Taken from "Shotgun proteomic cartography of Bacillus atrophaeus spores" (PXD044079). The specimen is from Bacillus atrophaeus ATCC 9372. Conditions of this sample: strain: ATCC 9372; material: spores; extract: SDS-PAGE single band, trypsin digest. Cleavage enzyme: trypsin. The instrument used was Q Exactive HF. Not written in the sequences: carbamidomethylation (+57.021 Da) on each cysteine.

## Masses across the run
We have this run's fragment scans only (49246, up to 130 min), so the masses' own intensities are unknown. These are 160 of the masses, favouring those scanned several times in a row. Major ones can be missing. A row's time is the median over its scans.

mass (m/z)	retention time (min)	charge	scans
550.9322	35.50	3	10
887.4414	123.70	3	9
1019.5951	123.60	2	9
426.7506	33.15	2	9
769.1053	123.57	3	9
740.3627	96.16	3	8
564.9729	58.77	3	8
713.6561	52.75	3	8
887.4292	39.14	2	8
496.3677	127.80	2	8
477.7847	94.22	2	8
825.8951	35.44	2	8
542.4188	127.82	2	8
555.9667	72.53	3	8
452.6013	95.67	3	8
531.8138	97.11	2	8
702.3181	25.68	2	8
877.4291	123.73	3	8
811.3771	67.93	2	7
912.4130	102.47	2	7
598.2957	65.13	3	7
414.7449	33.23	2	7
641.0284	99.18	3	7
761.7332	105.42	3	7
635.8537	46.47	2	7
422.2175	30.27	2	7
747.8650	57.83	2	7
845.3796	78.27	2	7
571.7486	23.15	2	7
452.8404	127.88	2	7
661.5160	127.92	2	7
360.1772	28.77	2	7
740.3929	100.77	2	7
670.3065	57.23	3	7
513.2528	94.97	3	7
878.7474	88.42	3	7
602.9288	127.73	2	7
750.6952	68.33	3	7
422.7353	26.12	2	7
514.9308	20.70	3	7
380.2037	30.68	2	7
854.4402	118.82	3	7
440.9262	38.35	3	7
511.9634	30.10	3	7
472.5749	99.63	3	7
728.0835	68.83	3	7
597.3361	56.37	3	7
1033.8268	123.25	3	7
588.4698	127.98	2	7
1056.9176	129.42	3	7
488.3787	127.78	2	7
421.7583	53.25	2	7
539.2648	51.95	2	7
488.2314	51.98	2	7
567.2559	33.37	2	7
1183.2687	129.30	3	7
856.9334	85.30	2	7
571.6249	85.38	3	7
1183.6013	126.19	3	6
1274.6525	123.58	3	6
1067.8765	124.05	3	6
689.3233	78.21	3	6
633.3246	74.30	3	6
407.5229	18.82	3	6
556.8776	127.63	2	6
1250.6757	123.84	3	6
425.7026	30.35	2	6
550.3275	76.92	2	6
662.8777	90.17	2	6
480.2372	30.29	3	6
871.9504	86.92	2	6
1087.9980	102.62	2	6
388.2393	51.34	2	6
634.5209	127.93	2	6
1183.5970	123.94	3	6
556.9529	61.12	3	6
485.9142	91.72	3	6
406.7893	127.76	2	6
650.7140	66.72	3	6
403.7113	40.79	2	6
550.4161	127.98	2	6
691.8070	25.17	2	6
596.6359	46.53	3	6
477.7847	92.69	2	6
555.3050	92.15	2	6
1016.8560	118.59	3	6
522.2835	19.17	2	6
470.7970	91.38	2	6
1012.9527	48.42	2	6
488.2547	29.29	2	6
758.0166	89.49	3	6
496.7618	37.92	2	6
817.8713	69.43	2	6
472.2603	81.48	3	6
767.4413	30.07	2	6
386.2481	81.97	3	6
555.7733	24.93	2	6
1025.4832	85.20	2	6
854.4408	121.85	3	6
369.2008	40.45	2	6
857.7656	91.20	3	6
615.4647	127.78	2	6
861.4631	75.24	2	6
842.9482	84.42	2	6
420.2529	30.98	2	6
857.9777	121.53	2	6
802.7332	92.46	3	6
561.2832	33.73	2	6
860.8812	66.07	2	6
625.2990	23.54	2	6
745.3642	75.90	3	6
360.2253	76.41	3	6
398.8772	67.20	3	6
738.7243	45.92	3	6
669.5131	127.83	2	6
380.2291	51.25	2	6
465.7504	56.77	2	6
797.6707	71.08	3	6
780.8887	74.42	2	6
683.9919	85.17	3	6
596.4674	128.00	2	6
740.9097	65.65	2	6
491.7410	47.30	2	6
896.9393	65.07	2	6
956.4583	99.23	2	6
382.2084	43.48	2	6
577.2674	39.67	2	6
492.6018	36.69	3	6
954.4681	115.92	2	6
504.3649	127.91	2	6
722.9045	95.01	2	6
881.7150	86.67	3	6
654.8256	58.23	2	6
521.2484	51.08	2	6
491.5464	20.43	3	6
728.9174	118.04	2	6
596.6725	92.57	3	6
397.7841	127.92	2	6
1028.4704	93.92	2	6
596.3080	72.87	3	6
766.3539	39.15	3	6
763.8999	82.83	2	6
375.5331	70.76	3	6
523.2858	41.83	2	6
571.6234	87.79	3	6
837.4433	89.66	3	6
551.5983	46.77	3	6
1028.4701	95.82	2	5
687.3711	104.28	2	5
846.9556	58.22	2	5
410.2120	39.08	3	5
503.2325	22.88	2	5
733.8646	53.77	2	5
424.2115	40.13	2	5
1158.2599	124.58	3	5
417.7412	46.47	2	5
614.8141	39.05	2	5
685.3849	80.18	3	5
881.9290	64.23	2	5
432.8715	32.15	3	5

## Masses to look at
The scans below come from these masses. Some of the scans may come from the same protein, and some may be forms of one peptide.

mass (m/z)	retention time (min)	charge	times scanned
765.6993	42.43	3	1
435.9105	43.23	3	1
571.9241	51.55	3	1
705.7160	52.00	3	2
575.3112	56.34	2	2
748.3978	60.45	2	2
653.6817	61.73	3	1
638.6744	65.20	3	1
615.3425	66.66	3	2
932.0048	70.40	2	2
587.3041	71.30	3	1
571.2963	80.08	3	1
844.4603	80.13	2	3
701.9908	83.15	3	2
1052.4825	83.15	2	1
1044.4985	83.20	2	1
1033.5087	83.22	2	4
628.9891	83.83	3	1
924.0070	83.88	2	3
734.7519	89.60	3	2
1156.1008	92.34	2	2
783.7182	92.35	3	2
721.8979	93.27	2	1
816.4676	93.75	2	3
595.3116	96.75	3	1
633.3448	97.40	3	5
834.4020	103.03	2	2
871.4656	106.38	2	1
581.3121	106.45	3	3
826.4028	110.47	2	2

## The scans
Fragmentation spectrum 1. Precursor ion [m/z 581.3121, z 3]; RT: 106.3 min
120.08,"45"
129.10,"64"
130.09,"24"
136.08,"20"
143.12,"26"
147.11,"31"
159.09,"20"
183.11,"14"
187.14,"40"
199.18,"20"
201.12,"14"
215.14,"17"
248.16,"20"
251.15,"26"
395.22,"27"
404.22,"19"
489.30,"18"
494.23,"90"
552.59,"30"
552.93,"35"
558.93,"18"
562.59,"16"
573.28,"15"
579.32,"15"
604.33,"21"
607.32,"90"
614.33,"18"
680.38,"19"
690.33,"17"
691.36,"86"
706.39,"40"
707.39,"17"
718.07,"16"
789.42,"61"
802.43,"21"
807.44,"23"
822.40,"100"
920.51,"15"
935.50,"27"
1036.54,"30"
Interpreted peaks: 147.11: y1 +K | 248.16: y2 +T | 489.30: y4 +QL | 604.33: y5 +D | 691.36: y6 +S | 822.40: y7 +M | 935.50: y8 +L | 1036.54: y9 +T | 251.15: b2 +HL | 494.23: b4 +NE | 607.32: b5 +I | 706.39: b6 +V | 807.44: b7 +T | 404.22: b7^2 | 920.51: b8 +L | 129.10: y1-18 | 130.09: y1-17 | 680.38: y12-18^2 | 789.42: b7-18 | 395.22: b7-18^2 | 579.32: a5 | 183.11: int VT-18 | 187.14: int TL-28 | 201.12: int VT | 215.14: int TL
Putative peptide: HLNEIVTLMSDQLTK (99%)

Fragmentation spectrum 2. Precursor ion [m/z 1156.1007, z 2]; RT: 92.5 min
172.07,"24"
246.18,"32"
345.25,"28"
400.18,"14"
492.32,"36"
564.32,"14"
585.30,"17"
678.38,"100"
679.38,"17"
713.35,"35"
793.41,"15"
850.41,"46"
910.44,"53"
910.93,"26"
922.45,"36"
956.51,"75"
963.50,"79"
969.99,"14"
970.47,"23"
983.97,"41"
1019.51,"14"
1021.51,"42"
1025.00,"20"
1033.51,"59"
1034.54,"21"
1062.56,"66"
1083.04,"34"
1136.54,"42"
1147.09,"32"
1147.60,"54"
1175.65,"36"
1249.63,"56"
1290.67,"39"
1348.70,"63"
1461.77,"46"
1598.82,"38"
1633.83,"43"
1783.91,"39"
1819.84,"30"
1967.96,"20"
Interpreted peaks: 246.18: y2 +VK | 345.25: y3 +V | 492.32: y4 +F | 678.38: y6 +GE | 793.41: y7 +D | 922.45: y8 +E | 1021.51: y9 +V | 1136.54: y10 +D | 1249.63: y11 +L | 1348.70: y12 +V | 1461.77: y13 +I | 1598.82: y14 +H | 1783.91: y16 +GQ | 956.51: y17^2 +K | 172.07: b2 +GN | 400.18: b4 +ID | 585.30: b6 +KG | 713.35: b7 +Q | 850.41: b8 +H | 963.50: b9 +I | 1062.56: b10 +V | 1175.65: b11 +L | 1290.67: b12 +D | 1633.83: b15 +VED | 910.44: b17^2 +GE | 983.97: b18^2 +F | 1033.51: b19^2 +V | 1083.04: b20^2 +V | 1025.00: b19-17^2 | 1147.09: prec-18^2
Putative peptide: GNIDKGQHIVLDVEDGEFVVK (99%)

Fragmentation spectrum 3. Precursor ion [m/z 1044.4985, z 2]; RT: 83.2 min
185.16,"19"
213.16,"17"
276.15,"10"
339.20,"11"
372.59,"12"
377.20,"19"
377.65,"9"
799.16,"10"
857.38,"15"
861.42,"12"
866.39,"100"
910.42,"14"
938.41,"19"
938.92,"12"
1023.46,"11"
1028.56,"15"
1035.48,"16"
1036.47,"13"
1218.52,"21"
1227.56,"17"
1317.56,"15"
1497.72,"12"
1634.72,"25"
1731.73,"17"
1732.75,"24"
Interpreted peaks: 276.15: y2 +EK | 377.20: y3 +T | 861.42: y8 | 1218.52: y11 +GYD(+21.98) | 1317.56: y12 +V | 1634.72: y15 +PGY | 866.39: y16^2 +P | 938.41: y18^2 +GS | 213.16: b2 +LV | 1227.56: b12 | 857.38: y16-18^2 | 339.20: b4-18 | 185.16: a2 | 1035.48: prec-18^2
Putative peptide: LVGSPPGYVGYDEGGQLTEK with a sodium ion in place of a proton (+21.982 Da) (unlocalised) (40%)

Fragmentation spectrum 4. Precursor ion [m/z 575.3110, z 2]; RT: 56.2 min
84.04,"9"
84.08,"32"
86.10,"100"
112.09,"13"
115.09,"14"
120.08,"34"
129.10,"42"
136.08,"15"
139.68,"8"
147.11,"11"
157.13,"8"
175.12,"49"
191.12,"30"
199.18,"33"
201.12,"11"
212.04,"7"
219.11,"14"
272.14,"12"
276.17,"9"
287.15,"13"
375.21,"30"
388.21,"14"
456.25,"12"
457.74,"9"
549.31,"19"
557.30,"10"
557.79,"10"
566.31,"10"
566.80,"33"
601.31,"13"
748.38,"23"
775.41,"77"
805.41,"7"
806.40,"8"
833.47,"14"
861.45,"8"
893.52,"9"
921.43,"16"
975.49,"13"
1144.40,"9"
Interpreted peaks: 175.12: y1 +R | 549.31: y4 +FIN | 775.41: y6 +PE | 388.21: y6^2 | 219.11: b2 +AF | 375.21: b3 +R | 601.31: b5 +PE | 748.38: b6 +F | 861.45: b7 +I | 975.49: b8 +N | 272.14: y2-17 | 457.74: y7-17^2 | 191.12: a2 | 833.47: a7 | 566.80: prec-17^2 | 84.04: immonium E-18 | 86.10: immonium L/I | 112.09: immonium R-17 | 120.08: immonium F
Putative peptide: AFRPEFINR (99%)

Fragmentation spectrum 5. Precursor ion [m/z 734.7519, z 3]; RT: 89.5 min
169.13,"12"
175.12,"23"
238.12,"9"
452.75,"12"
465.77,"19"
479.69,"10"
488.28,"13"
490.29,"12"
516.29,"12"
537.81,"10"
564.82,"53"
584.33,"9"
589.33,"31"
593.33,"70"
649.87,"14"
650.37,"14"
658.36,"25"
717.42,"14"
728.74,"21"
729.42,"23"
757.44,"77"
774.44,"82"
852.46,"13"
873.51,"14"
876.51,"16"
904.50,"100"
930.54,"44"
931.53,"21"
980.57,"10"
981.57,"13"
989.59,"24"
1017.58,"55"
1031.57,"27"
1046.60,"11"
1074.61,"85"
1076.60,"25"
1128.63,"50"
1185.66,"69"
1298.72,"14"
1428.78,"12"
Interpreted peaks: 175.12: y1 +R | 488.28: y4 +ELA | 589.33: y5 +T | 717.42: y6 +K | 774.44: y7 +G | 873.51: y8 +V | 930.54: y9 +G | 465.77: y9^2 | 1031.57: y10 +T | 516.29: y10^2 | 1128.63: y11 +P | 564.82: y11^2 | 1185.66: y12 +G | 593.33: y12^2 | 1298.72: y13 +L | 649.87: y13^2 | 658.36: b6 | 757.44: b7 +V | 904.50: b8 +F | 452.75: b8^2 | 1017.58: b9 +L | 1074.61: b10 +G | 537.81: b10^2 | 1428.78: b14 | 584.33: y12-18^2 | 876.51: a8 | 989.59: a9 | 728.74: prec-18^3 | 650.37: y13^2 M+1
Putative peptide: RPIGSFVFLGPTGVGKTELAR (99%)

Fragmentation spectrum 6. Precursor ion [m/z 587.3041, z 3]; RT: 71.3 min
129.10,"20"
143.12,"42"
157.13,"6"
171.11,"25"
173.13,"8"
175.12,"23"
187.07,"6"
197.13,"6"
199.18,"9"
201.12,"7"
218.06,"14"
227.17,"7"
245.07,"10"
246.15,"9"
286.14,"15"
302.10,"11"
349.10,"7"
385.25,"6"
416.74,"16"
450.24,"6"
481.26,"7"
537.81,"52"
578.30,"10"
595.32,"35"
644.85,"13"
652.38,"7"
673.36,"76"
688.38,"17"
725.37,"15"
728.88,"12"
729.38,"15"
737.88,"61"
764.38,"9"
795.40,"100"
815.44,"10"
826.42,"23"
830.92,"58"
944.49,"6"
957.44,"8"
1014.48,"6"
Interpreted peaks: 175.12: y1 +R | 385.25: y3 +PL | 416.74: y7^2 | 481.26: y8^2 +E | 537.81: y9^2 +L | 595.32: y10^2 +D | 644.85: y11^2 +V | 673.36: y12^2 +G | 737.88: y13^2 +E | 795.40: y14^2 +D | 830.92: y15^2 +A | 171.11: b2 +VA | 286.14: b3 +D | 944.49: y8-17 | 728.88: y13-18^2 | 729.38: y13-17^2 | 143.12: a2 | 187.07: int AD | 245.07: int DE | 302.10: int DEG
Putative peptide: VADEGVDLEYGARPLR (99%)

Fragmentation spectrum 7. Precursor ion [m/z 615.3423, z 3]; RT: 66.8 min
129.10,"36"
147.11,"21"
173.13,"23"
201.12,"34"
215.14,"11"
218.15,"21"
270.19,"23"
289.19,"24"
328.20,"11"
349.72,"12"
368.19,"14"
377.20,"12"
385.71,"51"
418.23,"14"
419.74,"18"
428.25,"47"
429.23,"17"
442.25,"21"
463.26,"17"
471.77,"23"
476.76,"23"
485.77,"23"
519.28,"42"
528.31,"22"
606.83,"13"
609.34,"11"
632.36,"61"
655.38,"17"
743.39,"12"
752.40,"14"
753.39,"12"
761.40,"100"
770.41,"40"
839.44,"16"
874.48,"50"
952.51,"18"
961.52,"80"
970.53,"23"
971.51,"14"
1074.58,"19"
Interpreted peaks: 147.11: y1 +K | 218.15: y2 +A | 289.19: y3 +A | 418.23: y4 +E | 519.28: y5 +T | 632.36: y6 +L | 761.40: y7 +E | 874.48: y8 +I | 961.52: y9 +S | 270.19: b2 +RL | 328.20: b5^2 +KEQ | 770.41: b6 +D | 385.71: b6^2 | 442.25: b7^2 +L | 970.53: b8 +S | 485.77: b8^2 | 606.83: b10^2 +IE | 129.10: y1-18 | 201.12: y2-17 | 743.39: y7-18 | 752.40: b6-18 | 753.39: b6-17 | 377.20: b6-17^2 | 952.51: b8-18 | 476.76: b8-18^2 | 609.34: prec-18^3 | 215.14: int LT
Putative peptide: RLKEQDLSIELTEAAK (99%)

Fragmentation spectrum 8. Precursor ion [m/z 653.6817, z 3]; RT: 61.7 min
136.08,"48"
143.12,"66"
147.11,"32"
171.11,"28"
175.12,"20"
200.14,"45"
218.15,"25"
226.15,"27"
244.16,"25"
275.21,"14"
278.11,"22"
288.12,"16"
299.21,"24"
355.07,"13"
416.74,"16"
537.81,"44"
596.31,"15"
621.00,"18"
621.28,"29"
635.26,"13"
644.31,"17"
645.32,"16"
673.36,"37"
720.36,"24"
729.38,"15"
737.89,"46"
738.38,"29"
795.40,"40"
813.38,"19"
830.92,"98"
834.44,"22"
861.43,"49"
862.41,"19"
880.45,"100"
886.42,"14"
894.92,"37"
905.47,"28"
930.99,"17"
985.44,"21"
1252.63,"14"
Against scan 6, this peptide measures about 199.13 Da heavier. The peaks in common include scan 6's y1, y7^2, y9^2, y12^2, y13^2, y14^2 and y15^2.
Interpreted peaks: 175.12: y1 +R | 416.74: y7^2 | 537.81: y9^2 +LE | 673.36: y12^2 +GVD | 737.89: y13^2 +E | 795.40: y14^2 +D | 830.92: y15^2 +A | 880.45: y16^2 +V | 200.14: b2 +AK | 299.21: b3 +V | 729.38: y13-17^2 | 143.12: int VA-28 | 171.11: int VA | 136.08: immonium Y
Putative peptide: AKVADEGVDLEYGARPLR (90%)

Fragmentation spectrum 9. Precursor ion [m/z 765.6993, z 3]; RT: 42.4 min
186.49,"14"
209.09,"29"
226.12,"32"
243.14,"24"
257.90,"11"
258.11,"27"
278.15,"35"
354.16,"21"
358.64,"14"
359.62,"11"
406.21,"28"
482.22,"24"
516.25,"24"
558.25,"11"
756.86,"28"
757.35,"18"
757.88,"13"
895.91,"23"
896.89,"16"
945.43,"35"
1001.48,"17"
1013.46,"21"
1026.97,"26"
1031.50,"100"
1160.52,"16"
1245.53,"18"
Interpreted peaks: 278.15: y2 +MK | 1001.48: y8 | 895.91: y15^2 | 945.43: y16^2 +V | 1026.97: y17^2 +Y | 243.14: b2 +NK | 406.21: b3 +Y | 226.12: b2-17
Putative peptide: NKYVGFNVQDETQNHKDMK (90%)

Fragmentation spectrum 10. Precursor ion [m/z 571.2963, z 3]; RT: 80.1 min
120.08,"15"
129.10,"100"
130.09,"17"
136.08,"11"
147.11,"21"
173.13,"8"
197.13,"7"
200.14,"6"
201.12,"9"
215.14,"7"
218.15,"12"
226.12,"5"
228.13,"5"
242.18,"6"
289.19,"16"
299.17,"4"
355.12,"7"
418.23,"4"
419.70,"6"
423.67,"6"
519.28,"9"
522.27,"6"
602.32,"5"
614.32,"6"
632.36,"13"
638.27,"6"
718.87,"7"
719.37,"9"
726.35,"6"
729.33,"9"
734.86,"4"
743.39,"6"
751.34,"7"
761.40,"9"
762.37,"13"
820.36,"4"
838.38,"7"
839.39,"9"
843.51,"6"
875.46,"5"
Against scan 7, this peptide measures about 132.14 Da lighter. The peaks in common include that scan's y1, y2, y3, y4, y5, y6 and y7. Shifted by that mass, divided by the ion's charge: that scan's b6 to 638.27 (b5 here), b8 to 838.38 (b7 here), b8^2 to 419.70 (b7^2 here).
Interpreted peaks: 147.11: y1 +K | 218.15: y2 +A | 289.19: y3 +A | 418.23: y4 +E | 519.28: y5 +T | 632.36: y6 +L | 761.40: y7 +E | 242.18: b2 +LK | 638.27: b5 +E(+23.96)QD | 751.34: b6 +L | 838.38: b7 +S | 419.70: b7^2 | 129.10: y1-18 | 130.09: y1-17 | 200.14: y2-18 | 201.12: y2-17 | 743.39: y7-18
Putative peptide: LKEQDLSIELTEAAK with an aluminium ion in place of three protons (+23.958 Da); the site is not settled (90%)

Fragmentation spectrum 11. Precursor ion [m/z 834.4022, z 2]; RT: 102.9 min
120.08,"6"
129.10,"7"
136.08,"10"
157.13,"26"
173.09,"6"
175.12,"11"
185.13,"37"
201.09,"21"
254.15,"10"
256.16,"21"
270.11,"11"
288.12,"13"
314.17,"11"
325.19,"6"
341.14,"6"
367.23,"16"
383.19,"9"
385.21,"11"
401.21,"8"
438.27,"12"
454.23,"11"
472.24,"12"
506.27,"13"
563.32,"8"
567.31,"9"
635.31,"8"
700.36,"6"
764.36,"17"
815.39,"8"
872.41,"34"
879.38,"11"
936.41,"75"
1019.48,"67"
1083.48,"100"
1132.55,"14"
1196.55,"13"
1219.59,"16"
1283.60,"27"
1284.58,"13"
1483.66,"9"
Interpreted peaks: 175.12: y1 +R | 506.27: y4 +AM(+15.99)I | 635.31: y5 +E | 764.36: y6 +E | 879.38: y7 +D | 936.41: y8 +G | 1083.48: y9 +F | 1196.55: y10 +I | 1283.60: y11 +S | 1483.66: y13 +AE | 185.13: b2 +AL | 256.16: b3 +A | 385.21: b4 +E | 472.24: b5 +S | 815.39: y7-64 | 872.41: y8-64 | 1019.48: y9-64 | 1132.55: y10-64 | 1219.59: y11-64 | 454.23: b5-18 | 567.31: b6-18 | 157.13: a2 | 173.09: int AE-28 | 201.09: int AE | 270.11: int AES-18 | 288.12: int AES | 314.17: int LAE | 120.08: immonium F
Putative peptide: ALAESIFGDEEAM(+15.99)IR (99%)

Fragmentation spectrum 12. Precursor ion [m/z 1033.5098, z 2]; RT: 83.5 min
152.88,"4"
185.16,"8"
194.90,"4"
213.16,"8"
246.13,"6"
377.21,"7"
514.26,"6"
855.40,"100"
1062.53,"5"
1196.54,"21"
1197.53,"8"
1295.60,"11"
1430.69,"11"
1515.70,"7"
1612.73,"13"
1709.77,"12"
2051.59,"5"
Interpreted peaks: 377.21: y3 +TEK | 1196.54: y11 | 1295.60: y12 +V | 1515.70: y14 +GY | 1612.73: y15 +P | 1709.77: y16 +P | 855.40: y16^2 | 213.16: b2 +LV | 1430.69: b15-18 | 185.16: a2 | 514.26: int PPGYV
Putative peptide: LVGSPPGYVGYDEGGQLTEK (90%)

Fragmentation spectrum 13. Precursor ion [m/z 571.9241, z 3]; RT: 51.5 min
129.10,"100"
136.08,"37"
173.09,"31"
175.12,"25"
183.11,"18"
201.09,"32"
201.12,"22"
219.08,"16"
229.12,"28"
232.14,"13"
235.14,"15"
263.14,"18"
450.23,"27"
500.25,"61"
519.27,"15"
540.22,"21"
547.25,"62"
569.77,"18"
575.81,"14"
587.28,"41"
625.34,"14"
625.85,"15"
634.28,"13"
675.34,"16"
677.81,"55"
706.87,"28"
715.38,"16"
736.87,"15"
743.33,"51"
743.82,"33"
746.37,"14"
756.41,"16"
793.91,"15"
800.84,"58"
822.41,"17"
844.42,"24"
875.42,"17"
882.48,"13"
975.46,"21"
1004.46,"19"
Interpreted peaks: 175.12: y1 +R | 450.23: y4 +STS | 587.28: y5 +H | 715.38: y6 +K | 844.42: y7 +E | 975.46: y8 +M | 569.77: y9^2 +Y | 634.28: y10^2 +E | 677.81: y11^2 +S | 743.33: y12^2 +M | 800.84: y13^2 +D | 229.12: b2 +ID | 201.12: a2 | 219.08: int MS | 136.08: immonium Y
Putative peptide: IDMSEYMEKHSTSR (99%)
Looks chimeric with: KLNQLIEEAKGEEGR (3+), giving 232.14: y2 | 547.25: y5 | 675.34: y6 | 746.37: y7 | 875.42: y8 | 1004.46: y9

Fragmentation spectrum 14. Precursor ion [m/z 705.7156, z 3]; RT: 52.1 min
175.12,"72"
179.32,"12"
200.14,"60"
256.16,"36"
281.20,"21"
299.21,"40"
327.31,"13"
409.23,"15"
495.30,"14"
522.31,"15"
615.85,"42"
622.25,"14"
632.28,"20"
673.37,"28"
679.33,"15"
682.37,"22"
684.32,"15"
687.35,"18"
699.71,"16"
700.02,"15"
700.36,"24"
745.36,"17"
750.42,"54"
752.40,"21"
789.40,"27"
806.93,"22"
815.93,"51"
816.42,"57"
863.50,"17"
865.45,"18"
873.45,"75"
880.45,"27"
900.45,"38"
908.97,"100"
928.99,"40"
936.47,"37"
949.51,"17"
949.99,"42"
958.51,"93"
Relative to scan 8, the neutral mass is about 156.10 Da heavier. The peaks in common include scan 8's b2, b3 and y1. Shifted by that mass, divided by the ion's charge: that scan's y9^2 to 615.85 (y10^2 here), y13^2 to 815.93 (y14^2 here), y14^2 to 873.45 (y15^2 here), y15^2 to 908.97 (y16^2 here), y16^2 to 958.51 (y17^2 here).
Interpreted peaks: 175.12: y1 +R | 615.85: y10^2 | 673.37: y11^2 +D | 815.93: y14^2 +EGV | 873.45: y15^2 +D | 908.97: y16^2 +A | 958.51: y17^2 +V | 200.14: b2 +AK | 299.21: b3 +V | 806.93: y14-18^2 | 900.45: y16-17^2 | 949.51: y17-18^2 | 949.99: y17-17^2 | 281.20: b3-18 | 752.40: b8-18 | 699.71: prec-18^3 | 816.42: y14^2 M+1
Putative peptide: AKVADEGVDLEYGARPLRR (90%)

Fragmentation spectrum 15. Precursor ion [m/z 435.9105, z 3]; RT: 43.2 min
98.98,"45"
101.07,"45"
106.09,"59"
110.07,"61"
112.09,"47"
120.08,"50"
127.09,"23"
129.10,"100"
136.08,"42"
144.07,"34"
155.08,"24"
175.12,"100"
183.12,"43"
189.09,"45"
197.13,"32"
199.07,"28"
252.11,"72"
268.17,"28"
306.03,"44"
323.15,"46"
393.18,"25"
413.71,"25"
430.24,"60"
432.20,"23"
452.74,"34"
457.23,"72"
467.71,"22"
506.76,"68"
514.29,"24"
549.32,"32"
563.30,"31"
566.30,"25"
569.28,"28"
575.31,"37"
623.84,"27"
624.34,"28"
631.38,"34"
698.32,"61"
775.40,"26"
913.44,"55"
Relative to scan 4, this peptide measures about 156.10 Da heavier. The peaks in common include that scan's y1, y4 and y6.
Interpreted peaks: 175.12: y1 +R | 549.32: y4 +FIN | 775.40: y6 +PE | 575.31: y9^2 +AFR | 452.74: b7^2 | 566.30: b9^2 +IN | 514.29: b4-17 | 430.24: prec-17^3 | 112.09: immonium R-17 | 120.08: immonium F
Putative peptide: RAFRPEFINR (99%)

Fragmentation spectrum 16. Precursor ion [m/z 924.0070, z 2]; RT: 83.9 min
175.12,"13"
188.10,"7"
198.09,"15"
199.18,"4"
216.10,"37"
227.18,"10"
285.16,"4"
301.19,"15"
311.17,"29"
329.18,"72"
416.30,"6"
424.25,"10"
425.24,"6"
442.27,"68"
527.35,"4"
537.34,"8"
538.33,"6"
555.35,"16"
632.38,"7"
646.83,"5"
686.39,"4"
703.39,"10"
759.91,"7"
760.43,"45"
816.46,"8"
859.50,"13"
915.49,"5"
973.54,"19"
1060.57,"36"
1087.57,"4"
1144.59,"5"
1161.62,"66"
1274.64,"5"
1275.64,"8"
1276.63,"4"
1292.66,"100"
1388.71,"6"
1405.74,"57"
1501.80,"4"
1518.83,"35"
Interpreted peaks: 175.12: y1 +R | 416.30: y3 +LK | 632.38: y5 +SE | 760.43: y7 +GA | 859.50: y8 +V | 973.54: y9 +N | 1060.57: y10 +S | 1161.62: y11 +T | 1292.66: y12 +M | 646.83: y12^2 | 1405.74: y13 +I | 1518.83: y14 +L | 759.91: y14^2 | 816.46: y15^2 +I | 216.10: b2 +NT | 329.18: b3 +I | 442.27: b4 +L | 555.35: b5 +I | 686.39: b6 +M | 1144.59: b11 | 1274.64: y12-18 | 1275.64: y12-17 | 1388.71: y13-17 | 1501.80: y14-17 | 198.09: b2-18 | 311.17: b3-18 | 424.25: b4-18 | 425.24: b4-17 | 537.34: b5-18 | 188.10: a2 | 301.19: a3 | 527.35: a5 | 915.49: prec-17^2 | 199.18: int IL-28 | 227.18: int IL
Putative peptide: NTILIMTSNVGASELKR (99%)

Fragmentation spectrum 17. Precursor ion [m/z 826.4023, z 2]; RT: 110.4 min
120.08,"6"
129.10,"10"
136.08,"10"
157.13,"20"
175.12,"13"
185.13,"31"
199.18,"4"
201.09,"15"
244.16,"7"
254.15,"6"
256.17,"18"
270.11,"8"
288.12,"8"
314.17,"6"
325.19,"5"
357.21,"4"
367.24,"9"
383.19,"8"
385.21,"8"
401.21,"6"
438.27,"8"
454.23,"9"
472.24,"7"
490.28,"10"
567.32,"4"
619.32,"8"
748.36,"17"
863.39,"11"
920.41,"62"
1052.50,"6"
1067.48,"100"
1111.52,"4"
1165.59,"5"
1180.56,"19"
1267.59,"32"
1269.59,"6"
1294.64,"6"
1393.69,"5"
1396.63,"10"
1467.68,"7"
Relative to scan 11, the neutral mass is about 16.00 Da lighter. Recurring here: scan 11's b2, b3, b4, b5 and y1. Moved by the same mass: scan 11's y4 to 490.28, y5 to 619.32, y6 to 748.36, y7 to 863.39, y8 to 920.41.
Interpreted peaks: 175.12: y1 +R | 490.28: y4 +AMI | 619.32: y5 +E | 748.36: y6 +E | 863.39: y7 +D | 920.41: y8 +G | 1067.48: y9 +F | 1180.56: y10 +I | 1267.59: y11 +S | 1396.63: y12 +E | 1467.68: y13 +A | 185.13: b2 +AL | 256.17: b3 +A | 385.21: b4 +E | 472.24: b5 +S | 454.23: b5-18 | 567.32: b6-18 | 157.13: a2 | 357.21: a4 | 201.09: int AE | 270.11: int AES-18 | 288.12: int AES | 314.17: int LAE | 120.08: immonium F
Putative peptide: ALAESIFGDEEAMIR (99%)

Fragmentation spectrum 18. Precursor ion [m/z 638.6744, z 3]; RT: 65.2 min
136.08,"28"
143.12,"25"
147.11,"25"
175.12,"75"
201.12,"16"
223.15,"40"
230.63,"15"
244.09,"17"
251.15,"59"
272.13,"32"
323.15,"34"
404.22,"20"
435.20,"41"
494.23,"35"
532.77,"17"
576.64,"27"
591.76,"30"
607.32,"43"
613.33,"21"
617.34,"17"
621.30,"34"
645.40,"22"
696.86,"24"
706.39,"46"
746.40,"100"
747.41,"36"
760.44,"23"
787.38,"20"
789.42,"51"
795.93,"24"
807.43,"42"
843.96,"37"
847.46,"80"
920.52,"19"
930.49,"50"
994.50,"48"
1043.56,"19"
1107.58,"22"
Relative to scan 1, this peptide measures about 172.09 Da heavier. Shared peaks include scan 1's b2, b4, b5, b6, b7, b7^2 and b8. Moved by the same mass: that scan's y7 to 994.50 (y8 here), y8 to 1107.58 (y9 here).
Interpreted peaks: 175.12: y1 +R | 645.40: y5 | 760.44: y6 +D | 847.46: y7 +S | 994.50: y8 +M(+15.99) | 1107.58: y9 +L | 251.15: b2 +HL | 494.23: b4 +NE | 607.32: b5 +I | 706.39: b6 +V | 807.43: b7 +T | 404.22: b7^2 | 920.52: b8 +L | 789.42: b7-18 | 223.15: a2 | 617.34: prec-64^3
Putative peptide: HLNEIVTLM(+15.99)SDQLTKR (99%)

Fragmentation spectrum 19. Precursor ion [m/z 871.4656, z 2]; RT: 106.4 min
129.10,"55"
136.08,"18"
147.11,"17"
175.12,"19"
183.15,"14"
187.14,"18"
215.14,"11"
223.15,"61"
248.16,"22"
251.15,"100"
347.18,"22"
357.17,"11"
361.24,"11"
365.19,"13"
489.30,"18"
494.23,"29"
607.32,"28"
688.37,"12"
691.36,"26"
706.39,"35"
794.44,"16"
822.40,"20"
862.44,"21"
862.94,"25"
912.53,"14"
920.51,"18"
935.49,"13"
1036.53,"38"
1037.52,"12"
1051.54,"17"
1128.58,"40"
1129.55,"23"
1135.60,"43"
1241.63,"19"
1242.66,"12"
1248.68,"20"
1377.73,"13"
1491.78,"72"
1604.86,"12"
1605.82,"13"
Same neutral mass as scan 1, in a different charge state and at about the same time. The peaks in common include that scan's b8, y1, y2, y4, y6, y7, y8 and y9.
Interpreted peaks: 147.11: y1 +K | 248.16: y2 +T | 361.24: y3 +L | 489.30: y4 +Q | 691.36: y6 +SD | 822.40: y7 +M | 935.49: y8 +L | 1036.53: y9 +T | 1135.60: y10 +V | 1248.68: y11 +I | 1377.73: y12 +E | 1491.78: y13 +N | 1604.86: y14 +L | 251.15: b2 +HL | 365.19: b3 +N | 494.23: b4 +E | 607.32: b5 +I | 706.39: b6 +V | 920.51: b8 +TL | 129.10: y1-18 | 347.18: b3-18 | 688.37: b6-18 | 223.15: a2 | 862.94: prec-17^2 | 187.14: int TL-28 | 215.14: int TL | 357.17: int LNE
Putative peptide: HLNEIVTLMSDQLTK (99%)

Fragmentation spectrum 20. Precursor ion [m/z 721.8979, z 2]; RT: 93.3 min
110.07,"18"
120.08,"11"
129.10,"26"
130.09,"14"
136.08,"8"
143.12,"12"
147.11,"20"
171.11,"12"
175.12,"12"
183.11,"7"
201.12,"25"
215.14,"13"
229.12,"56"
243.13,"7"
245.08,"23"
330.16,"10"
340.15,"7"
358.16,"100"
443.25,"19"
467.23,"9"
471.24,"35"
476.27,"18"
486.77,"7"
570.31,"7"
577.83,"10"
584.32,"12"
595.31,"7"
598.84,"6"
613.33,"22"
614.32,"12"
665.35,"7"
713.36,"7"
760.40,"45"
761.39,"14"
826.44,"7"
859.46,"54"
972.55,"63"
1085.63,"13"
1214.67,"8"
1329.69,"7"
Interpreted peaks: 147.11: y1 +K | 476.27: y4 +SLE | 613.33: y5 +H | 760.40: y6 +F | 859.46: y7 +V | 972.55: y8 +I | 486.77: y8^2 | 1085.63: y9 +I | 1214.67: y10 +E | 1329.69: y11 +D | 665.35: y11^2 | 229.12: b2 +ID | 358.16: b3 +E | 471.24: b4 +I | 584.32: b5 +I | 129.10: y1-18 | 130.09: y1-17 | 595.31: y5-18 | 598.84: y10-18^2 | 340.15: b3-18 | 201.12: a2 | 330.16: a3 | 443.25: a4 | 215.14: int EI-28 | 243.13: int EI | 245.08: int DE | 110.07: immonium H | 120.08: immonium F
Putative peptide: IDEIIVFHSLEK (99%)

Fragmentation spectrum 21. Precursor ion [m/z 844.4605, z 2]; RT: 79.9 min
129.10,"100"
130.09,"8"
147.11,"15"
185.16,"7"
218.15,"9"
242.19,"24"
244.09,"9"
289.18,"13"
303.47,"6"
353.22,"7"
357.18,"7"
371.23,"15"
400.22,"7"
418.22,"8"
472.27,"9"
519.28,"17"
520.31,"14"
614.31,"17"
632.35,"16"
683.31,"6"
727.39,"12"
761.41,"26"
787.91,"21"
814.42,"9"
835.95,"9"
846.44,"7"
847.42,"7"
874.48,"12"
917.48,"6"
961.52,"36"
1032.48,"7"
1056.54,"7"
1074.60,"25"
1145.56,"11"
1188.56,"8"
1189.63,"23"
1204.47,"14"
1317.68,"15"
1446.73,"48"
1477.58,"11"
Against scan 10, this peptide measures about 23.96 Da lighter. Shared peaks include that scan's b2, y1, y2, y3, y4, y5, y6 and y7. Moved by the same mass: that scan's b5 to 614.31, b6 to 727.39, b7 to 814.42.
Interpreted peaks: 147.11: y1 +K | 218.15: y2 +A | 289.18: y3 +A | 418.22: y4 +E | 519.28: y5 +T | 632.35: y6 +L | 761.41: y7 +E | 874.48: y8 +I | 961.52: y9 +S | 1074.60: y10 +L | 1189.63: y11 +D | 1317.68: y12 +Q | 1446.73: y13 +E | 787.91: y14^2 +K | 242.19: b2 +LK | 371.23: b3 +E | 614.31: b5 +QD | 727.39: b6 +L | 814.42: b7 +S | 1056.54: b9 +IE | 129.10: y1-18 | 130.09: y1-17 | 400.22: y4-18 | 353.22: b3-18 | 835.95: prec-17^2 | 244.09: int QD | 357.18: int QDL
Putative peptide: LKEQDLSIELTEAAK (99%)

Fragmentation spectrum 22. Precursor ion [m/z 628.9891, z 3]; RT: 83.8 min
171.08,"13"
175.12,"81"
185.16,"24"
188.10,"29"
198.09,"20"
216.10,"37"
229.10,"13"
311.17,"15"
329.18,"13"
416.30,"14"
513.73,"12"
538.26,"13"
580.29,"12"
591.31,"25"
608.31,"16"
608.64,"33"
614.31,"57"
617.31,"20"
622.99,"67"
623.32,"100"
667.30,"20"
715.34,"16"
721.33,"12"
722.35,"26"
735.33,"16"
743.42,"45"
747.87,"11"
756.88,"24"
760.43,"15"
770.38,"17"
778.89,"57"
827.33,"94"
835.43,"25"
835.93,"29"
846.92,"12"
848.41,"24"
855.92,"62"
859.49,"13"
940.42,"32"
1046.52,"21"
Interpreted peaks: no ion series assigned
Putative peptide: unknown

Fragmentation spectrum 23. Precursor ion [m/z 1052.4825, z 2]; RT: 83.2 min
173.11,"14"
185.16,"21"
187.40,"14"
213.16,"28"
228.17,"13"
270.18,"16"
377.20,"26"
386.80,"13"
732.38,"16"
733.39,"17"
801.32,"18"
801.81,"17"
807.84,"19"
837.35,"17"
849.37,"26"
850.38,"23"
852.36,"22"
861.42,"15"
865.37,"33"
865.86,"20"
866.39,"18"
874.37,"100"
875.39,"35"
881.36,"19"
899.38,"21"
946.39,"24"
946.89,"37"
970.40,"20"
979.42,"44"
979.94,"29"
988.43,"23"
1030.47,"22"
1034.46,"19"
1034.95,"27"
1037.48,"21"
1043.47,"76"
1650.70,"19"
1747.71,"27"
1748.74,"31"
Interpreted peaks: 377.20: y3 +TEK | 732.38: y7 | 899.38: y8 +E(+37.95) | 1650.70: y15 | 874.37: y16^2 +P | 946.39: y18^2 +GS | 213.16: b2 +LV | 270.18: b3 +G | 881.36: y8-18 | 865.37: y16-18^2 | 865.86: y16-17^2 | 185.16: a2 | 1043.47: prec-18^2 | 946.89: y18^2 M+1
Putative peptide: LVGSPPGYVGYDEGGQLTEK and a calcium ion in place of two protons (+37.947 Da), position not fixed by the fragments (40%)

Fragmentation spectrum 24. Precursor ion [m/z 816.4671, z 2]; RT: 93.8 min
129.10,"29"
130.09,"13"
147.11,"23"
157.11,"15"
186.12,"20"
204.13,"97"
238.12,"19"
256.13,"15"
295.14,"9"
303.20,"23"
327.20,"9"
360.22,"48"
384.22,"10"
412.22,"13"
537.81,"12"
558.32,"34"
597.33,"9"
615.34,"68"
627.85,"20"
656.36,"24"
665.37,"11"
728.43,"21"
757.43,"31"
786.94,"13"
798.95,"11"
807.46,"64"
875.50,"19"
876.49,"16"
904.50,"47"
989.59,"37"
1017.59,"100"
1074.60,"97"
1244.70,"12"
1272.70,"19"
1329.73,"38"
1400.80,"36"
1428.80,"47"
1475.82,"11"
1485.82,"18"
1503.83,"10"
Against scan 5, this peptide measures about 570.31 Da lighter. The peaks in common include that scan's b7, b8, b9, b10, b10^2 and b14. Shifted by that mass: that scan's y6 to 147.11 (y1 here), y7 to 204.13 (y2 here), y9 to 360.22 (y4 here), y11 to 558.32 (y6 here), y12 to 615.34 (y7 here).
Interpreted peaks: 147.11: y1 +K | 204.13: y2 +G | 303.20: y3 +V | 360.22: y4 +G | 558.32: y6 +PT | 615.34: y7 +G | 728.43: y8 +L | 875.50: y9 +F | 1475.82: y15 | 757.43: b7 | 904.50: b8 +F | 1017.59: b9 +L | 1074.60: b10 +G | 537.81: b10^2 | 1272.70: b12 +PT | 1329.73: b13 +G | 665.37: b13^2 | 1428.80: b14 +V | 1485.82: b15 +G | 129.10: y1-18 | 130.09: y1-17 | 186.12: y2-18 | 597.33: y7-18 | 627.85: b12-18^2 | 656.36: b13-18^2 | 989.59: a9 | 1400.80: a14 | 807.46: prec-18^2 | 238.12: int GPT-18 | 256.13: int GPT | 412.22: int PTGVG
Putative peptide: RPIGSFVFLGPTGVGK (99%)

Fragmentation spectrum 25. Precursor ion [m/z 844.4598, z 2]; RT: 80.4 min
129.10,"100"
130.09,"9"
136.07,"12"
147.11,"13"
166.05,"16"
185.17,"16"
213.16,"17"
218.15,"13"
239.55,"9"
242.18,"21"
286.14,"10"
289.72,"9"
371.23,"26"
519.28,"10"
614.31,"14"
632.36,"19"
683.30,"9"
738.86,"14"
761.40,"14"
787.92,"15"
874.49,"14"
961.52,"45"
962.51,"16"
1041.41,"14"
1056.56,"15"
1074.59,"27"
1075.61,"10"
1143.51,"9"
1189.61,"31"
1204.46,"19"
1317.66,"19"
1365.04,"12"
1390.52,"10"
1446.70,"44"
The same precursor as scan 21 and at about the same time. Recurring here: scan 21's y5, y6, y7, y8, y9, y10, y11 and y14^2.
Interpreted peaks: 147.11: y1 +K | 218.15: y2 +A | 519.28: y5 +TEA | 632.36: y6 +L | 761.40: y7 +E | 874.49: y8 +I | 961.52: y9 +S | 1074.59: y10 +L | 1189.61: y11 +D | 787.92: y14^2 +KEQ | 242.18: b2 +LK | 371.23: b3 +E | 614.31: b5 +QD | 1056.56: b9 | 129.10: y1-18 | 130.09: y1-17
Putative peptide: LKEQDLSIELTEAAK (99%)

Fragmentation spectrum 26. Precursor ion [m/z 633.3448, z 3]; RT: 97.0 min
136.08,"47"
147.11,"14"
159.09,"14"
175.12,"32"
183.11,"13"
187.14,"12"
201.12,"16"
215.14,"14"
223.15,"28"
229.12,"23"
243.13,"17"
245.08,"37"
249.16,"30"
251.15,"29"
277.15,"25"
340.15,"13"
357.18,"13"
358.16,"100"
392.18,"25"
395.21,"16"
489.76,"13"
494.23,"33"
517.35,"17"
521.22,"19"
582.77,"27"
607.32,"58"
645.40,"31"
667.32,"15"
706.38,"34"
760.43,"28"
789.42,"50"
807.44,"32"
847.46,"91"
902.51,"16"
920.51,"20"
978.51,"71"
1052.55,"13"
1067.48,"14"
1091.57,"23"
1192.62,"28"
Against scan 18, this peptide measures about 15.99 Da lighter. Shared peaks include that scan's b5, b6, b7, b8, y1, y5, y6 and y7. Shifted by that mass: scan 18's y8 to 978.51, y9 to 1091.57.
Interpreted peaks: 175.12: y1 +R | 517.35: y4 +LTK | 645.40: y5 +Q | 760.43: y6 +D | 847.46: y7 +S | 978.51: y8 +M | 489.76: y8^2 | 1091.57: y9 +L | 1192.62: y10 +T | 251.15: b2 +HL | 494.23: b4 +NE | 607.32: b5 +I | 706.38: b6 +V | 807.44: b7 +T | 920.51: b8 +L | 789.42: b7-18 | 395.21: b7-18^2 | 902.51: b8-18 | 223.15: a2 | 183.11: int VT-18 | 187.14: int TL-28 | 201.12: int VT | 215.14: int TL | 243.13: int EI | 357.18: int LNE
Putative peptide: HLNEIVTLMSDQLTKR (99%)

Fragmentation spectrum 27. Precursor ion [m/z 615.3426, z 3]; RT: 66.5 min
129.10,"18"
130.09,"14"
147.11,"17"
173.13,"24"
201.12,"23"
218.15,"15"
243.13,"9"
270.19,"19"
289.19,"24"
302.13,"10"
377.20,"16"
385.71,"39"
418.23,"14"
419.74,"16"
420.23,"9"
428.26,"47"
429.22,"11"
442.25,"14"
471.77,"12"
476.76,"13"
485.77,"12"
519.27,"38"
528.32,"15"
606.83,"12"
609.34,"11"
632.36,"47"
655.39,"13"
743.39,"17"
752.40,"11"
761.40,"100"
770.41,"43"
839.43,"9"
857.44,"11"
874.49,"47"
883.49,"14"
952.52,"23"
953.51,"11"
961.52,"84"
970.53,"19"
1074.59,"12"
Same precursor as scan 7 and at about the same time. The peaks in common include scan 7's y2, y3, y4, y5, y6, y7, y8 and y9.
Interpreted peaks: 147.11: y1 +K | 218.15: y2 +A | 289.19: y3 +A | 418.23: y4 +E | 519.27: y5 +T | 632.36: y6 +L | 761.40: y7 +E | 874.49: y8 +I | 961.52: y9 +S | 1074.59: y10 +L | 270.19: b2 +RL | 655.39: b5 +KEQ | 770.41: b6 +D | 385.71: b6^2 | 883.49: b7 +L | 442.25: b7^2 | 970.53: b8 +S | 485.77: b8^2 | 606.83: b10^2 +IE | 129.10: y1-18 | 130.09: y1-17 | 201.12: y2-17 | 743.39: y7-18 | 752.40: b6-18 | 377.20: b6-17^2 | 952.52: b8-18 | 953.51: b8-17 | 476.76: b8-18^2 | 609.34: prec-18^3 | 243.13: int IE | 302.13: int TEA
Putative peptide: RLKEQDLSIELTEAAK (99%)

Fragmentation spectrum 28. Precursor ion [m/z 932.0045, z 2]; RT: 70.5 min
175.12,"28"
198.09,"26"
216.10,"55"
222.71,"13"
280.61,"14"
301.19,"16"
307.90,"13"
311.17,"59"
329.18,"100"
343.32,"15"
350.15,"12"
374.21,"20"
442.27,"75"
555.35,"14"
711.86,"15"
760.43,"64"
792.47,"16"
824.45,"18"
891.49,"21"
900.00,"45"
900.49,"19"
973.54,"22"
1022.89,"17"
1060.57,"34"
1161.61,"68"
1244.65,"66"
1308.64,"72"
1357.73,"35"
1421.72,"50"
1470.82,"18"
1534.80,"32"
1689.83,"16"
Compared with scan 16, this peptide measures about 16.00 Da heavier. The peaks in common include scan 16's b3, b4, b5, y1, y7, y9, y10 and y11. Moved by the same mass, divided by the ion's charge: that scan's y12 to 1308.64, y13 to 1421.72, y14 to 1534.80, y15^2 to 824.45.
Interpreted peaks: 175.12: y1 +R | 760.43: y7 | 973.54: y9 +NV | 1060.57: y10 +S | 1161.61: y11 +T | 1308.64: y12 +M(+15.99) | 1421.72: y13 +I | 1534.80: y14 +L | 824.45: y15^2 +I | 216.10: b2 +NT | 329.18: b3 +I | 442.27: b4 +L | 555.35: b5 +I | 1244.65: y12-64 | 1357.73: y13-64 | 1470.82: y14-64 | 198.09: b2-18 | 311.17: b3-18 | 301.19: a3 | 900.00: prec-64^2 | 374.21: int LIM(+15.99)
Putative peptide: NTILIM(+15.99)TSNVGASELKR (99%)

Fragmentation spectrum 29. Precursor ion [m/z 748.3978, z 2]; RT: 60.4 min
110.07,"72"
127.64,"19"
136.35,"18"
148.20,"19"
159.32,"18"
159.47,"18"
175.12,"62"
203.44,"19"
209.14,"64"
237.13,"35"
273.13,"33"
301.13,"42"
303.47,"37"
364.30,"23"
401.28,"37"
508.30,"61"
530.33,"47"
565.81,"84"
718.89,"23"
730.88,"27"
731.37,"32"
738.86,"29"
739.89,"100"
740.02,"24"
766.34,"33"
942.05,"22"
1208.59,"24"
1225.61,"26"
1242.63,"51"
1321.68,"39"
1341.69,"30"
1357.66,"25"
Interpreted peaks: 175.12: y1 +R | 401.28: y3 +LL | 530.33: y4 +E | 508.30: y8^2 | 565.81: y9^2 +D | 237.13: b2 +HV | 1208.59: b10 | 1321.68: b11 +L | 1242.63: y10-17 | 1341.69: y11-17 | 209.14: a2 | 739.89: prec-17^2 | 110.07: immonium H
Putative peptide: HVEDRLSEELLR (99%)

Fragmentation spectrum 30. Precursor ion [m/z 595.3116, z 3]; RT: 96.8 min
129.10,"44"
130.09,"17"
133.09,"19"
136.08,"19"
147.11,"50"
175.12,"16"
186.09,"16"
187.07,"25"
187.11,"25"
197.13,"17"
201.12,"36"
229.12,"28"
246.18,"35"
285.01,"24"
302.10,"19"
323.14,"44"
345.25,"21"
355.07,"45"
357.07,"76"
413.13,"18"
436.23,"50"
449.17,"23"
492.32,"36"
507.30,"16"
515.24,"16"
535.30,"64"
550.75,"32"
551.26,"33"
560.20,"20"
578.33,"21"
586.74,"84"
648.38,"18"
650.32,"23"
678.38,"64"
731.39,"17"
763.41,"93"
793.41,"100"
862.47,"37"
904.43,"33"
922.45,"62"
Compared with scan 2, this peptide measures about 527.27 Da lighter. Recurring here: scan 2's y2, y3, y4, y6, y7 and y8. Moved by the same mass: that scan's b8 to 323.14 (b3 here), b9 to 436.23 (b4 here), b10 to 535.30 (b5 here), b11 to 648.38 (b6 here), b12 to 763.41 (b7 here).
Interpreted peaks: 147.11: y1 +K | 246.18: y2 +V | 345.25: y3 +V | 492.32: y4 +F | 678.38: y6 +GE | 793.41: y7 +D | 922.45: y8 +E | 731.39: y13^2 | 186.09: b2 +GQ | 323.14: b3 +H | 436.23: b4 +I | 535.30: b5 +V | 648.38: b6 +L | 763.41: b7 +D | 862.47: b8 +V | 129.10: y1-18 | 130.09: y1-17 | 904.43: y8-18 | 507.30: a5 | 187.07: int GE | 201.12: int LD-28 | 229.12: int LD | 302.10: int EDG | 449.17: int DGEF
Putative peptide: GQHIVLDVEDGEFVVK (99%)

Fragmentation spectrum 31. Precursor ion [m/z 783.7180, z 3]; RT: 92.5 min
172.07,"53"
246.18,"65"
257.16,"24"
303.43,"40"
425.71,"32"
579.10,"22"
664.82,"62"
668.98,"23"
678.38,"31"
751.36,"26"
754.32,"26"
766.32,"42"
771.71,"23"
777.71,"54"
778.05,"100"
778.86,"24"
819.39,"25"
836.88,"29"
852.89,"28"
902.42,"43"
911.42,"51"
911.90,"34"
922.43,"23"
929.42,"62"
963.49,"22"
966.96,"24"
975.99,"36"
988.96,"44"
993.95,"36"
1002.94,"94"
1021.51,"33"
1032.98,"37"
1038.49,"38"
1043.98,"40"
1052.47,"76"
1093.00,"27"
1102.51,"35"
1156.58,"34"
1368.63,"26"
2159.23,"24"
Compared with scan 2, the neutral mass is about 37.95 Da heavier. The peaks in common include scan 2's b2, b9, y2, y6, y8 and y9. Moved by the same mass, divided by the ion's charge: scan 2's b17^2 to 929.42, b18^2 to 1002.94, b19^2 to 1052.47.
Interpreted peaks: 246.18: y2 +VK | 678.38: y6 | 922.43: y8 +ED | 1021.51: y9 +V | 911.42: y16^2 | 1032.98: y18^2 +DK | 172.07: b2 +GN | 425.71: b8^2 | 963.49: b9 +I | 664.82: b12^2 +VLD(+37.95) | 778.86: b14^2 +VE | 929.42: b17^2 +DGE | 1002.94: b18^2 +F | 1052.47: b19^2 +V | 1368.63: y12-18 | 902.42: y16-18^2 | 966.96: y17-17^2 | 993.95: b18-18^2 | 1043.98: b19-17^2 | 1093.00: b20-18^2 | 257.16: a3 | 777.71: prec-18^3 | 778.05: prec-17^3
Putative peptide: GNIDKGQHIVLDVEDGEFVVK, carrying a calcium ion in place of two protons (+37.947 Da) at an undetermined site (90%)

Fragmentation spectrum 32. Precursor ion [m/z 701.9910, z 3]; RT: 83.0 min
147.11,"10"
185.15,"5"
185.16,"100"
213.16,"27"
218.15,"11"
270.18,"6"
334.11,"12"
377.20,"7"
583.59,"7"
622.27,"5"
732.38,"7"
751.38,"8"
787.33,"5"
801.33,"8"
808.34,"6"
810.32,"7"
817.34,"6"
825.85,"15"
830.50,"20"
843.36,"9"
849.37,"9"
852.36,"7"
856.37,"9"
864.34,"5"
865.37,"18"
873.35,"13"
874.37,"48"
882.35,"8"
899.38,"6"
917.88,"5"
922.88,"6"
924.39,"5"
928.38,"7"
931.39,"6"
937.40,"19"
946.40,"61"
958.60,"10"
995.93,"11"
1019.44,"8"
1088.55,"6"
Interpreted peaks: 147.11: y1 +K | 377.20: y3 +TE | 732.38: y7 | 825.85: y15^2 | 874.37: y16^2 +P | 917.88: y17^2 +S | 946.40: y18^2 +G | 995.93: y19^2 +V | 213.16: b2 +LV | 270.18: b3 +G | 817.34: y15-17^2 | 865.37: y16-18^2 | 937.40: y18-18^2 | 185.16: a2
Putative peptide: LVGSPPGYVGYDEGGQLTEK + a calcium ion in place of two protons (+37.947 Da) (site open) (40%)

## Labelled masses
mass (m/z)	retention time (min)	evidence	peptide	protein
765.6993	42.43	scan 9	NKYVGFNVQDETQNHKDMK	ClpC (A0ABN3ZFB9)
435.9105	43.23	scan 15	RAFRPEFINR	ClpC (A0ABN3ZFB9)
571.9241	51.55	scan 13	IDMSEYMEKHSTSR	ClpC (A0ABN3ZFB9)
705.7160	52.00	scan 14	AKVADEGVDLEYGARPLRR	ClpC (A0ABN3ZFB9)
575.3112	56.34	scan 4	AFRPEFINR	ClpC (A0ABN3ZFB9)
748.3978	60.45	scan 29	HVEDRLSEELLR	ClpC (A0ABN3ZFB9)
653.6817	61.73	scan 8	AKVADEGVDLEYGARPLR	ClpC (A0ABN3ZFB9)
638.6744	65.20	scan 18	HLNEIVTLM(+15.99)SDQLTKR	ClpC (A0ABN3ZFB9)
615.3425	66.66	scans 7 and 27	RLKEQDLSIELTEAAK	ClpC (A0ABN3ZFB9)
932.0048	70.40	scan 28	NTILIM(+15.99)TSNVGASELKR	ClpC (A0ABN3ZFB9)
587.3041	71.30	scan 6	VADEGVDLEYGARPLR	ClpC (A0ABN3ZFB9)
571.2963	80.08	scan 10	LKEQDLSIELTEAAK with an aluminium ion in place of three protons (+23.958 Da); the site is not settled	ClpC (A0ABN3ZFB9)
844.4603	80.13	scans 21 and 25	LKEQDLSIELTEAAK	ClpC (A0ABN3ZFB9)
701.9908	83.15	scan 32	LVGSPPGYVGYDEGGQLTEK, carrying a calcium ion in place of two protons (+37.947 Da) at an undetermined site (only a guess)	ClpC (A0ABN3ZFB9), if the peptide is right
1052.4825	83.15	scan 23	LVGSPPGYVGYDEGGQLTEK with a calcium ion in place of two protons (+37.947 Da) (unlocalised) (only a guess)	ClpC (A0ABN3ZFB9), if the peptide is right
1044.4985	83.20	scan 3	LVGSPPGYVGYDEGGQLTEK and a sodium ion in place of a proton (+21.982 Da), position not fixed by the fragments (only a guess)	ClpC (A0ABN3ZFB9), if the peptide is right
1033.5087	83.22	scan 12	LVGSPPGYVGYDEGGQLTEK	ClpC (A0ABN3ZFB9)
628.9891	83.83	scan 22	no label	-
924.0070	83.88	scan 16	NTILIMTSNVGASELKR	ClpC (A0ABN3ZFB9)
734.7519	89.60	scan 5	RPIGSFVFLGPTGVGKTELAR	ClpC (A0ABN3ZFB9)
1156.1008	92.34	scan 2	GNIDKGQHIVLDVEDGEFVVK	ClpC (A0ABN3ZFB9)
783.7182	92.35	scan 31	GNIDKGQHIVLDVEDGEFVVK, carrying a calcium ion in place of two protons (+37.947 Da) at an undetermined site	ClpC (A0ABN3ZFB9)
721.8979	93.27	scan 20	IDEIIVFHSLEK	ClpC (A0ABN3ZFB9)
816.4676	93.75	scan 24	RPIGSFVFLGPTGVGK	ClpC (A0ABN3ZFB9)
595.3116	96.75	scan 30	GQHIVLDVEDGEFVVK	ClpC (A0ABN3ZFB9)
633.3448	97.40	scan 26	HLNEIVTLMSDQLTKR	ClpC (A0ABN3ZFB9)
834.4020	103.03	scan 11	ALAESIFGDEEAM(+15.99)IR	ClpC (A0ABN3ZFB9)
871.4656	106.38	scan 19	HLNEIVTLMSDQLTK	ClpC (A0ABN3ZFB9)
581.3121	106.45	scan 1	HLNEIVTLMSDQLTK	ClpC (A0ABN3ZFB9)
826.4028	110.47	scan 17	ALAESIFGDEEAMIR	ClpC (A0ABN3ZFB9)

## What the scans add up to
- Scans 1, 2, 4, 5, 6, 7, 8, 9, 10, 11, 12, 13, 14, 15, 16, 17, 18, 19, 20, 21, 24, 25, 26, 27, 28, 29, 30 and 31: 20 peptides of ClpC (BATR1942_19040, A0ABN3ZFB9). These scans cover residues 536-605, 651-686, 695-716, 718-767 and 772-804 of its 812 residues. Scans 3, 23 and 32 may belong here too.